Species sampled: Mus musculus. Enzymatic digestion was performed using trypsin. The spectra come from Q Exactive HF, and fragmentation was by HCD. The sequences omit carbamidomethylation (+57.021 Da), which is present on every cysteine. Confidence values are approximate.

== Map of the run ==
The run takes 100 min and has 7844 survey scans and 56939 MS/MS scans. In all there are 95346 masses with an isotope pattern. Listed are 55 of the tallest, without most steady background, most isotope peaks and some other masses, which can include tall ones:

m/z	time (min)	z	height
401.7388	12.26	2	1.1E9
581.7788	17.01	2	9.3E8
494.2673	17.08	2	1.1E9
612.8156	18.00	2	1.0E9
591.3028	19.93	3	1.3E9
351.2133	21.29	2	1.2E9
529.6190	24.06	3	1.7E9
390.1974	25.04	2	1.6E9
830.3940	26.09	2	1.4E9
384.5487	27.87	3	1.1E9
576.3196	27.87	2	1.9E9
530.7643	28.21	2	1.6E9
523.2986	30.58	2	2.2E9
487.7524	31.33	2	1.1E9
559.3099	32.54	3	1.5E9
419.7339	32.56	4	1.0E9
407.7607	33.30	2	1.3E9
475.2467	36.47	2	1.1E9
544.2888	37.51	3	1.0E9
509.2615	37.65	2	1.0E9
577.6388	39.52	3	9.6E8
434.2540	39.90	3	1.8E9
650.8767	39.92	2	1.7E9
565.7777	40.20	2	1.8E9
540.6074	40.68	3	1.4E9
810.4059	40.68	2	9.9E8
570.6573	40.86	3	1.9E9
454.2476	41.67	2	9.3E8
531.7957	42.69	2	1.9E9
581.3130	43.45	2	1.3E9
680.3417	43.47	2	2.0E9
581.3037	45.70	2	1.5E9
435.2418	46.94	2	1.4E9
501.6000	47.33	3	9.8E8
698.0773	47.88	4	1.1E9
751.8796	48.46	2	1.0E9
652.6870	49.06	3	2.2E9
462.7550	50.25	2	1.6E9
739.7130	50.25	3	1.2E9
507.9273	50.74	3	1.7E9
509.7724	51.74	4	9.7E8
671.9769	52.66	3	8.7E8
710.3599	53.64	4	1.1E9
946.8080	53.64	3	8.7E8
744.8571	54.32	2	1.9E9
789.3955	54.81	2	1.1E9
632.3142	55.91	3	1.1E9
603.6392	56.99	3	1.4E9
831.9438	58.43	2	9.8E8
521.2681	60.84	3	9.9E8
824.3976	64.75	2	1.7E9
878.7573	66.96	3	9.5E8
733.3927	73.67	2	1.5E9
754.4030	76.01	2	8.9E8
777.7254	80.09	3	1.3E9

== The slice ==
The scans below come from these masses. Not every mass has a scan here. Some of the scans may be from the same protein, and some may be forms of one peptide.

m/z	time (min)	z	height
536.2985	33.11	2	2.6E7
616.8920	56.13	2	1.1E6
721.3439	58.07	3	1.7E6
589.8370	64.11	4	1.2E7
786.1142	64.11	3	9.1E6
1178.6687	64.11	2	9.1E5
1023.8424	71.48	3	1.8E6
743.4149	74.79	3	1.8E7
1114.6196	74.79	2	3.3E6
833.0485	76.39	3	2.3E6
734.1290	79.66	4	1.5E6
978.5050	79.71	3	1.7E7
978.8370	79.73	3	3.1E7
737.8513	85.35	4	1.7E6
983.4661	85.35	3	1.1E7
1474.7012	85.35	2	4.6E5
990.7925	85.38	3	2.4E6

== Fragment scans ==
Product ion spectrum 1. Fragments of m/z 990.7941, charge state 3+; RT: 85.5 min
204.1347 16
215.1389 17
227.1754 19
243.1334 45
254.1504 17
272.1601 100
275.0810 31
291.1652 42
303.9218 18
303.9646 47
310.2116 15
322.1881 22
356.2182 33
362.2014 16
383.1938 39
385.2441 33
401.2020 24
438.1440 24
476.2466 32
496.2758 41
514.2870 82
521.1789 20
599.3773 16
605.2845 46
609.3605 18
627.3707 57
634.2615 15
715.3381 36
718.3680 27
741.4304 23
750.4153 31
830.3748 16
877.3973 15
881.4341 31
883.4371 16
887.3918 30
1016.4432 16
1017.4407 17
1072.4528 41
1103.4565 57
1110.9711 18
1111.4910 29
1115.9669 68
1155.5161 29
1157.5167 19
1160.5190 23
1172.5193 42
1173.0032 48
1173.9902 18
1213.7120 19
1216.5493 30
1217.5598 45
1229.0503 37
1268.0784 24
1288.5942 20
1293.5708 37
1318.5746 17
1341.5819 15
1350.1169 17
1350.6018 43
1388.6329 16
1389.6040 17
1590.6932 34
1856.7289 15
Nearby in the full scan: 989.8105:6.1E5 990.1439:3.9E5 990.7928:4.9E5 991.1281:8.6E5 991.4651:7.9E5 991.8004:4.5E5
Interpretation: SAILEILSSTVEDSGQYNCYIENASGK with a sodium ion in place of a proton (+21.982 Da); the site is not settled
ID confidence: 90%
Other candidates: none close
From: Titin (Ttn, A2ASS6)
Fragment assignments: {"204.13": "y2", "215.14": "int LE-28", "227.18": "int IL", "243.13": "int LE", "254.15": "b3-18", "272.16": "b3", "275.08": "int NC", "291.17": "y3", "356.22": "int ILE", "362.20": "y4", "385.24": "b4", "438.14": "int YNC", "476.25": "y5", "496.28": "b5-18", "514.29": "b5", "599.38": "a6", "605.28": "y6", "609.36": "b6-18", "627.37": "b6", "718.37": "y7", "881.43": "y8", "1072.45": "y19^2", "1115.97": "y20^2", "1155.52": "y10", "1172.52": "y21^2", "1229.05": "y22^2", "1293.57": "y23^2", "1318.57": "y11", "1341.58": "y24-17^2", "1350.12": "y24^2", "1590.69": "y14", "1856.73": "y16"}

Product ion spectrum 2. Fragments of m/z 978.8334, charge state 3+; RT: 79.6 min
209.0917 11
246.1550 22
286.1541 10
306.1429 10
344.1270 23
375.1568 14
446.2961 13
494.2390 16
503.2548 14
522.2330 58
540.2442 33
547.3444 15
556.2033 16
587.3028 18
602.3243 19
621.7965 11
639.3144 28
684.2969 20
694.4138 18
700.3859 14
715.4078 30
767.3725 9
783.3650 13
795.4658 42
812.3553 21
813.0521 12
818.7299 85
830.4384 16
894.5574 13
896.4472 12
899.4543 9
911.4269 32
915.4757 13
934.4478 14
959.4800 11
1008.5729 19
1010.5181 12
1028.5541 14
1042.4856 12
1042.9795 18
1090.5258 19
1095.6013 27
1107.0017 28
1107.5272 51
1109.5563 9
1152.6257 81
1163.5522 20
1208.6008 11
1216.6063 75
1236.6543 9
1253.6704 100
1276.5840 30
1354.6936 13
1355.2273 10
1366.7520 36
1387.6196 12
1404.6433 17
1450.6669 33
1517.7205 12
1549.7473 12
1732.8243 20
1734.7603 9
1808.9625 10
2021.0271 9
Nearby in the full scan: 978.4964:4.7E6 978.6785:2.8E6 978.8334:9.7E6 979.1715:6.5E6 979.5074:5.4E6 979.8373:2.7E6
Interpretation: EPPSFVQKPDPMDVLTGSNVTFTSIVK selected as M+1
ID confidence: 90%
Other candidates: none close
From: Titin (Ttn, A2ASS6)
Fragment assignments: {"209.09": "b2-18", "306.14": "b3-18", "344.13": "int DPM", "446.30": "y4", "540.24": "b5-18", "547.34": "y5", "556.20": "int PDPMD", "639.31": "b6-18", "694.41": "y6", "767.37": "b7-18", "795.47": "y7", "896.45": "b8-17", "1008.57": "y9", "1010.52": "b9", "1095.60": "y10", "1152.63": "y11", "1236.65": "y12-17", "1253.67": "y12", "1366.75": "y13", "1450.67": "b13-18", "1549.75": "b14-18", "1808.96": "y17", "2021.03": "y19"}

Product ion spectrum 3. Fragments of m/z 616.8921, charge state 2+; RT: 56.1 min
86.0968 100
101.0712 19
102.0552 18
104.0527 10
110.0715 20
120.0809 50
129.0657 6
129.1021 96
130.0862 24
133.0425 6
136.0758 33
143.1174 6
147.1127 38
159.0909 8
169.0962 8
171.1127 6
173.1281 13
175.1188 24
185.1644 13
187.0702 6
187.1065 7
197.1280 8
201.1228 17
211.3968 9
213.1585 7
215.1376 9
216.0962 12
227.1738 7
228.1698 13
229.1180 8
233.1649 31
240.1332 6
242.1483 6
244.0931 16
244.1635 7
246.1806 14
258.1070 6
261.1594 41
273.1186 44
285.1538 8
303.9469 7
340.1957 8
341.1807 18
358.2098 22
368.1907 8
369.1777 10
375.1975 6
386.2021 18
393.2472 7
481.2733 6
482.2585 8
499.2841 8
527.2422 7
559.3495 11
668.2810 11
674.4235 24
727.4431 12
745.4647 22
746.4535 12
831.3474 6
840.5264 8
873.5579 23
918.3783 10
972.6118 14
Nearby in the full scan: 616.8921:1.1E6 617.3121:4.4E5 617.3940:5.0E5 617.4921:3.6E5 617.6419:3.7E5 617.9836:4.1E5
Interpretation: LFVKAPAIFVK
ID confidence: 99%
Other candidates: none close
From: Titin (Ttn, A2ASS6)
Fragment assignments: {"86.10": "immonium L/I", "120.08": "immonium F", "129.10": "y1-18", "130.09": "y1-17", "147.11": "y1", "228.17": "y2-18", "233.16": "a2", "240.13": "int APA", "246.18": "y2", "261.16": "b2", "393.25": "y3", "559.35": "b5", "674.42": "y6", "727.44": "b7", "745.46": "y7", "840.53": "b8", "873.56": "y8", "972.61": "y9"}

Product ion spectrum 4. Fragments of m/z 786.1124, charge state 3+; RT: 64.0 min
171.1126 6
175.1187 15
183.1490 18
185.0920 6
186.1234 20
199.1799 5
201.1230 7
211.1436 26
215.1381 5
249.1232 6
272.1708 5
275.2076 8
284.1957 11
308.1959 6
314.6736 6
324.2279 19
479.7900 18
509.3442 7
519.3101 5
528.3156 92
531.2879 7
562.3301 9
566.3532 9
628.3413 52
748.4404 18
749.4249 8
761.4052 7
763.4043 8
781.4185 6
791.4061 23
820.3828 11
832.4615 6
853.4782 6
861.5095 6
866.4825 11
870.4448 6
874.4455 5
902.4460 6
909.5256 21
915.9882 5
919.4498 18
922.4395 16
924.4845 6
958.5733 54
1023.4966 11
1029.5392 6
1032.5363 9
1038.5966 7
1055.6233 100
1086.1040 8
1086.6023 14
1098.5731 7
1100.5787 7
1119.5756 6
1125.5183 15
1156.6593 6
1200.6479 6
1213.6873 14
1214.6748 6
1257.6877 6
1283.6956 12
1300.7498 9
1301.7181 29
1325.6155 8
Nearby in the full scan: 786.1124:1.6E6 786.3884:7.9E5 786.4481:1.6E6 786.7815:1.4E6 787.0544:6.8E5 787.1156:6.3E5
Interpretation: GKPLILEGTFSGTPPISVTWKK
ID confidence: 99%
Other candidates: none close
From: Titin (Ttn, A2ASS6)
Fragment assignments: {"183.15": "int PL-28", "186.12": "b2", "201.12": "int IS", "211.14": "int PL", "249.12": "int TF", "275.21": "y2", "308.20": "int PPI", "324.23": "int PLI", "479.79": "y8^2", "509.34": "b5", "519.31": "y9-18^2", "528.32": "y9^2", "562.33": "y4", "566.35": "int PLILE", "748.44": "y6", "861.51": "y7", "909.53": "b9", "915.99": "y17-17^2", "924.48": "y17^2", "958.57": "y8", "1038.60": "b10-18", "1055.62": "y9", "1086.10": "y20^2", "1086.60": "y20^2+i", "1156.66": "y10", "1200.65": "b12", "1213.69": "y11", "1283.70": "b13-18", "1300.75": "y12", "1301.72": "b13"}

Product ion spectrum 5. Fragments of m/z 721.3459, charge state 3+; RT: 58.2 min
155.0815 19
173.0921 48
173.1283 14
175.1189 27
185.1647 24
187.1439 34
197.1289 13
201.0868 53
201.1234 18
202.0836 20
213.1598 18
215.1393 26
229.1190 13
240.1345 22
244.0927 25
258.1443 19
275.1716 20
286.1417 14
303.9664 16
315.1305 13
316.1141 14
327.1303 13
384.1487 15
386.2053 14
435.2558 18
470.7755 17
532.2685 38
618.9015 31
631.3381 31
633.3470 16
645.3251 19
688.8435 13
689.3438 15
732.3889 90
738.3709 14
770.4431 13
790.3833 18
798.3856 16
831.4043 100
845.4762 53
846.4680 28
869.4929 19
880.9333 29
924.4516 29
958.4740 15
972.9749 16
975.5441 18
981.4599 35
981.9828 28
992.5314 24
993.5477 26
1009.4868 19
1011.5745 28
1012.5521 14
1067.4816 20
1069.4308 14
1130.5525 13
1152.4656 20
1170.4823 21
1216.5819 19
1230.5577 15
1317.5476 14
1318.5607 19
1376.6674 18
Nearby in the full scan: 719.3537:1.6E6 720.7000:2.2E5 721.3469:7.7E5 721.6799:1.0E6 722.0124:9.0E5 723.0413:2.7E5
Interpretation: no reliable match

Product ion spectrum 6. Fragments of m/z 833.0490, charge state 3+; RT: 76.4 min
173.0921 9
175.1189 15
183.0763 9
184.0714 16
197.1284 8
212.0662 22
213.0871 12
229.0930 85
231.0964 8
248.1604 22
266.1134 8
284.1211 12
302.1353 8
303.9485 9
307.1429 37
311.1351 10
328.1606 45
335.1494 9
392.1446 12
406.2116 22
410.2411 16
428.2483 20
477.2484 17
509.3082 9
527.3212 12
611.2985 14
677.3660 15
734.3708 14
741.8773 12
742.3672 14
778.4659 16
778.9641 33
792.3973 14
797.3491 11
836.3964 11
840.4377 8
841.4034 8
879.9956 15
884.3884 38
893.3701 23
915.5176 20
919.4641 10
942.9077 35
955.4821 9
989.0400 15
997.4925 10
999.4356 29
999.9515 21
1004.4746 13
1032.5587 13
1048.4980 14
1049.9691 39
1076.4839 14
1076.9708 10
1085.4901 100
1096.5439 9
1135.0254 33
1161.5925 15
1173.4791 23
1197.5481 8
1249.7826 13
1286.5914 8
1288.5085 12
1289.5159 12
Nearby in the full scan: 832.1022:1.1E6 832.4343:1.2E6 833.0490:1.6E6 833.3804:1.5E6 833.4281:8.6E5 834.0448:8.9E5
Interpretation: NNVATLVFTQVDSSDSGEYICR with a sodium ion in place of a proton (+21.982 Da); the site is not settled
ID confidence: 90%
Other candidates: none close
From: Titin (Ttn, A2ASS6)
Fragment assignments: {"173.09": "int AT", "175.12": "y1", "212.07": "b2-17", "229.09": "b2", "311.14": "b3-17", "328.16": "b3", "335.15": "y2", "611.30": "y4", "884.39": "y7", "893.37": "y15^2", "942.91": "y16^2", "1049.97": "y18^2", "1076.48": "y19-18^2", "1076.97": "y19-17^2", "1085.49": "y19^2", "1135.03": "y20^2", "1173.48": "y10"}

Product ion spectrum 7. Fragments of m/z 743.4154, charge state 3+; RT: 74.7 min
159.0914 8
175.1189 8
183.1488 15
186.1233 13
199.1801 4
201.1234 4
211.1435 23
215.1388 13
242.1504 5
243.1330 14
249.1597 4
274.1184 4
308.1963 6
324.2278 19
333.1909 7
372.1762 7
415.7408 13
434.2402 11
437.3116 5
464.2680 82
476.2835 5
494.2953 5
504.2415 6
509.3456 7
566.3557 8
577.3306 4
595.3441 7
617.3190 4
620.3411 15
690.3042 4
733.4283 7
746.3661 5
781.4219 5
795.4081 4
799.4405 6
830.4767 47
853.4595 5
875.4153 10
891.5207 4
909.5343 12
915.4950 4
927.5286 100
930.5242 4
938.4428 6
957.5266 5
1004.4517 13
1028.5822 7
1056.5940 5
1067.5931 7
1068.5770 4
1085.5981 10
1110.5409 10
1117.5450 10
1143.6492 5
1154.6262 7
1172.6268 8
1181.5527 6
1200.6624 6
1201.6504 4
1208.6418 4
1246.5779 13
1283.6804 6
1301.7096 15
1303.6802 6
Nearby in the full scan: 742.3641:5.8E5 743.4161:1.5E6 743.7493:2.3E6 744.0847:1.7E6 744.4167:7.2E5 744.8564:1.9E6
Against scan 4, this peptide measures about 128.09 Da lighter. Recurring here: that scan's b2, b5, b9, b12 and b13. Shifted by that mass, divided by the ion's charge: scan 4's y4 to 434.24 (y3 here), y6 to 620.34 (y5 here), y7 to 733.43 (y6 here), y8 to 830.48 (y7 here), y8^2 to 415.74 (y7^2 here).
Interpretation: GKPLILEGTFSGTPPISVTWK
ID confidence: 99%
Other candidates: none close
From: Titin (Ttn, A2ASS6)
Fragment assignments: {"159.09": "immonium W", "183.15": "int PL-28", "186.12": "b2", "201.12": "int IS", "211.14": "int PL", "215.14": "int LE-28", "243.13": "int LE", "308.20": "int PPI", "324.23": "int PLI", "333.19": "y2", "415.74": "y7^2", "434.24": "y3", "437.31": "int PLIL", "464.27": "y8^2", "494.30": "int PPISV", "509.35": "b5", "566.36": "int PLILE", "595.34": "int PPISVT", "620.34": "y5", "733.43": "y6", "830.48": "y7", "891.52": "b9-18", "909.53": "b9", "927.53": "y8", "1028.58": "y9", "1056.59": "b10", "1067.59": "y10-18", "1068.58": "y10-17", "1085.60": "y10", "1143.65": "b11", "1154.63": "y11-18", "1172.63": "y11", "1200.66": "b12", "1283.68": "b13-18", "1301.71": "b13"}

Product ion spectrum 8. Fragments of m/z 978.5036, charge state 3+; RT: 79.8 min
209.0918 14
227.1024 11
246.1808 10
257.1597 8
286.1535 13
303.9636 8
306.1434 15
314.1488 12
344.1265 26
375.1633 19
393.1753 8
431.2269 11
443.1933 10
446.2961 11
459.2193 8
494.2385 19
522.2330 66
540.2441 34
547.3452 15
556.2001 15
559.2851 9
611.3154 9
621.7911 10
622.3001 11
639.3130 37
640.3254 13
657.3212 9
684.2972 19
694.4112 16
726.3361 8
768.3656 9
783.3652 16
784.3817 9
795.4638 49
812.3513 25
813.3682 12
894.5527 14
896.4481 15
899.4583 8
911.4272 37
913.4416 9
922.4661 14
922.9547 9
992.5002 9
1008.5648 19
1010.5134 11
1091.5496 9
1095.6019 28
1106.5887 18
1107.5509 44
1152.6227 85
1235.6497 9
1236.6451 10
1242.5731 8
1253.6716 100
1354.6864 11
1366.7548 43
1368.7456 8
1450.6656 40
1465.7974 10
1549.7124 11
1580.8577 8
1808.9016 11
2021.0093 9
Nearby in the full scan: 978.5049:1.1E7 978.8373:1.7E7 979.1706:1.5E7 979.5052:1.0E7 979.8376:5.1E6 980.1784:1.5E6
Interpretation: EPPSFVQKPDPMDVLTGSNVTFTSIVK
ID confidence: 99%
Other candidates: none close
From: Titin (Ttn, A2ASS6)
Fragment assignments: {"209.09": "b2-18", "227.10": "b2", "246.18": "y2", "257.16": "int QK", "306.14": "b3-18", "344.13": "int DPM", "393.18": "b4-18", "431.23": "int PSFV", "443.19": "int PMDV", "446.30": "y4", "540.24": "b5-18", "547.35": "y5", "559.29": "int PSFVQ", "639.31": "b6-18", "657.32": "b6", "694.41": "y6", "726.34": "b13-17^2", "768.37": "b7-17", "784.38": "b14^2", "795.46": "y7", "896.45": "b8-17", "911.43": "b17-17^2", "1008.56": "y9", "1010.51": "b9", "1095.60": "y10", "1107.55": "b10-18", "1152.62": "y11", "1235.65": "y12-18", "1236.65": "y12-17", "1253.67": "y12", "1366.75": "y13", "1450.67": "b13-18", "1549.71": "b14-18", "1580.86": "y15", "2021.01": "y19"}

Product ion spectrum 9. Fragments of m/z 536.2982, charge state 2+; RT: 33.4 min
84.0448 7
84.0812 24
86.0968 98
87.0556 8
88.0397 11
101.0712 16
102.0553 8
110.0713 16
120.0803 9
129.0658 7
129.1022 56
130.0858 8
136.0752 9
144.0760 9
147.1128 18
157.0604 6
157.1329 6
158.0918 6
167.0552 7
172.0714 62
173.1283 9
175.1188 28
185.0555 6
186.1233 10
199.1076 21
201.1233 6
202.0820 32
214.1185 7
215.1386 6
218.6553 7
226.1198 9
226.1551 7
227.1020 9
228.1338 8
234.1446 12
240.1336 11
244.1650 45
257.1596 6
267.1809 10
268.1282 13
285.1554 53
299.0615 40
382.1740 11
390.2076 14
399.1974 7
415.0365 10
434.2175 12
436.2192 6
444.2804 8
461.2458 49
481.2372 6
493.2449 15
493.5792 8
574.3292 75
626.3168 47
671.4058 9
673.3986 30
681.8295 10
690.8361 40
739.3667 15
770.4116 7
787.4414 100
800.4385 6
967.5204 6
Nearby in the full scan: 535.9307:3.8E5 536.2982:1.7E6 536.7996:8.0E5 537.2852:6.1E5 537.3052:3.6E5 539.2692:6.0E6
Interpretation: NGINVIASQR
ID confidence: 99%
Other candidates: none close
From: Titin (Ttn, A2ASS6)
Fragment assignments: {"84.04": "immonium Q-17", "86.10": "immonium L/I", "87.06": "a1", "101.07": "immonium Q", "144.08": "a2", "158.09": "y1-17", "172.07": "b2", "175.12": "y1", "186.12": "int NV-28", "214.12": "int NV", "228.13": "int IN", "257.16": "a3", "268.13": "b3-17", "285.16": "b3", "382.17": "b4-17", "390.21": "y3", "399.20": "b4", "461.25": "y4", "481.24": "b5-17", "574.33": "y5", "673.40": "y6", "770.41": "y7-17", "787.44": "y7"}

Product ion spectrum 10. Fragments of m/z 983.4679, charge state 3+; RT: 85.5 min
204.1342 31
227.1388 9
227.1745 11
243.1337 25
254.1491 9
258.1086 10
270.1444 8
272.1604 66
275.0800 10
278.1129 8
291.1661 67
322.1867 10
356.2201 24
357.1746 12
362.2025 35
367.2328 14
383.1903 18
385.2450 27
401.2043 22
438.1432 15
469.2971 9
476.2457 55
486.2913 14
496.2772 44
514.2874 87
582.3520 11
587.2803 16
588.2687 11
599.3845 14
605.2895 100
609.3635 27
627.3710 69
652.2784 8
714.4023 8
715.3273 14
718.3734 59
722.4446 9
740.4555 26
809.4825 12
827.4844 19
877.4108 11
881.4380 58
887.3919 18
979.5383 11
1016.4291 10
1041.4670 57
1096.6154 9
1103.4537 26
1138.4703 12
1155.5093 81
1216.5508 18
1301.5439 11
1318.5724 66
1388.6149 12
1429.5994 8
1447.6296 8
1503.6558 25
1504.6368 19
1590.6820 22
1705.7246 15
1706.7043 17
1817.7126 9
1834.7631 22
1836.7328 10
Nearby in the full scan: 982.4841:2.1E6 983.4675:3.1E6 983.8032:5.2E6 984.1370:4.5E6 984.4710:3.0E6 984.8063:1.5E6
Relative to scan 1, this peptide measures about 21.98 Da lighter. Shared peaks include that scan's y4, y5, y6, y7, y8, y10, y11 and y14. Shifted by that mass: scan 1's y16 to 1834.76.
Interpretation: SAILEILSSTVEDSGQYNCYIENASGK
ID confidence: 99%
Other candidates: none close
From: Titin (Ttn, A2ASS6)
Fragment assignments: {"204.13": "y2", "227.17": "int IL", "243.13": "int LE", "254.15": "b3-18", "272.16": "b3", "275.08": "int NC", "278.11": "int YN", "291.17": "y3", "356.22": "int ILE", "357.17": "int IEN", "362.20": "y4", "367.23": "b4-18", "385.25": "b4", "438.14": "int YNC", "476.25": "y5", "486.29": "a5", "496.28": "b5-18", "514.29": "b5", "587.28": "y6-18", "605.29": "y6", "609.36": "b6-18", "627.37": "b6", "718.37": "y7", "722.44": "b7-18", "740.46": "b7", "809.48": "b8-18", "827.48": "b8", "881.44": "y8", "1041.47": "y9", "1096.62": "b11-18", "1155.51": "y10", "1301.54": "y11-17", "1318.57": "y11", "1429.60": "y12-17", "1503.66": "y13", "1590.68": "y14", "1705.72": "y15", "1817.71": "y16-17", "1834.76": "y16"}

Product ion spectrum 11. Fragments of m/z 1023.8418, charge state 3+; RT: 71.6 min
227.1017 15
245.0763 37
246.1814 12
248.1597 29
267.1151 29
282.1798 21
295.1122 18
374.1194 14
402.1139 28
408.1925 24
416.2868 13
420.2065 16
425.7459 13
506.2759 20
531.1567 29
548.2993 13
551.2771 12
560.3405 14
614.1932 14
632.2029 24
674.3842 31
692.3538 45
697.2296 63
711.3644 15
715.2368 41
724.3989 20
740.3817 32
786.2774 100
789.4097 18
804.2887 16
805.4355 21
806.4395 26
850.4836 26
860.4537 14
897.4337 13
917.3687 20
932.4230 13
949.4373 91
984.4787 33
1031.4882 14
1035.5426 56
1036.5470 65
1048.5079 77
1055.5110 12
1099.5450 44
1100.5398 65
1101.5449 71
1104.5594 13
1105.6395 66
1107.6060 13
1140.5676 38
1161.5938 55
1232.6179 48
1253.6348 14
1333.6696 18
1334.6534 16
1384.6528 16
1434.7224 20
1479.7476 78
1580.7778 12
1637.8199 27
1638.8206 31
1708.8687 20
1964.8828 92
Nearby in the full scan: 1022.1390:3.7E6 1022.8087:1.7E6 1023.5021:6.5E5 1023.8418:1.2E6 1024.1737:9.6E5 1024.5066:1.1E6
Interpretation: VTVGDSASLQCQLAGTPEIGVSWYKGDTK selected as M+2
ID confidence: 99%
Other candidates: none close
From: Titin (Ttn, A2ASS6)
Fragment assignments: {"248.16": "y2", "282.18": "b3-18", "420.21": "y4", "548.30": "y5", "711.36": "y6", "740.38": "y13^2", "897.43": "y7", "984.48": "y8", "1055.51": "y19^2", "1140.57": "y10", "1253.63": "y11", "1384.65": "y26^2", "1479.75": "y13", "1580.78": "y14", "1637.82": "y15", "1638.82": "y15+i", "1708.87": "y16"}

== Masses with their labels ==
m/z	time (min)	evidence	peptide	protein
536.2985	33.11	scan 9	NGINVIASQR	Ttn
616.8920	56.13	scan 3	LFVKAPAIFVK	Ttn
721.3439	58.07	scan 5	unknown	-
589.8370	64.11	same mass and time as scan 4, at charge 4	GKPLILEGTFSGTPPISVTWKK	Ttn
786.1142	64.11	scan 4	GKPLILEGTFSGTPPISVTWKK	Ttn
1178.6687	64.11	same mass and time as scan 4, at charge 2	GKPLILEGTFSGTPPISVTWKK	Ttn
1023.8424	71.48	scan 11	VTVGDSASLQCQLAGTPEIGVSWYKGDTK selected as M+2	Ttn
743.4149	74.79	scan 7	GKPLILEGTFSGTPPISVTWK	Ttn
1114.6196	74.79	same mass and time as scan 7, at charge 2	GKPLILEGTFSGTPPISVTWK	Ttn
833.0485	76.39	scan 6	NNVATLVFTQVDSSDSGEYICR and a sodium ion in place of a proton (+21.982 Da), position not fixed by the fragments	Ttn
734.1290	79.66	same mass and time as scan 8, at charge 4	EPPSFVQKPDPMDVLTGSNVTFTSIVK	Ttn
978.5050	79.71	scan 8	EPPSFVQKPDPMDVLTGSNVTFTSIVK	Ttn
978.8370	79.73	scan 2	EPPSFVQKPDPMDVLTGSNVTFTSIVK selected as M+1	Ttn
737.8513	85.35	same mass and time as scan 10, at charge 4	SAILEILSSTVEDSGQYNCYIENASGK	Ttn
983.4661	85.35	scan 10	SAILEILSSTVEDSGQYNCYIENASGK	Ttn
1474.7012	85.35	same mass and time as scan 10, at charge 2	SAILEILSSTVEDSGQYNCYIENASGK	Ttn
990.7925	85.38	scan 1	SAILEILSSTVEDSGQYNCYIENASGK, carrying a sodium ion in place of a proton (+21.982 Da) at an undetermined site	Ttn

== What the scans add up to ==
- Scans 1, 2, 3, 4, 6, 7, 8, 9, 10 and 11: 8 peptides of Titin (Ttn, A2ASS6). These scans cover residues 8661-8687, 8750-8760, 8770-8801, 8810-8836, 8860-8888 and 8901-8922 of its 35213 residues.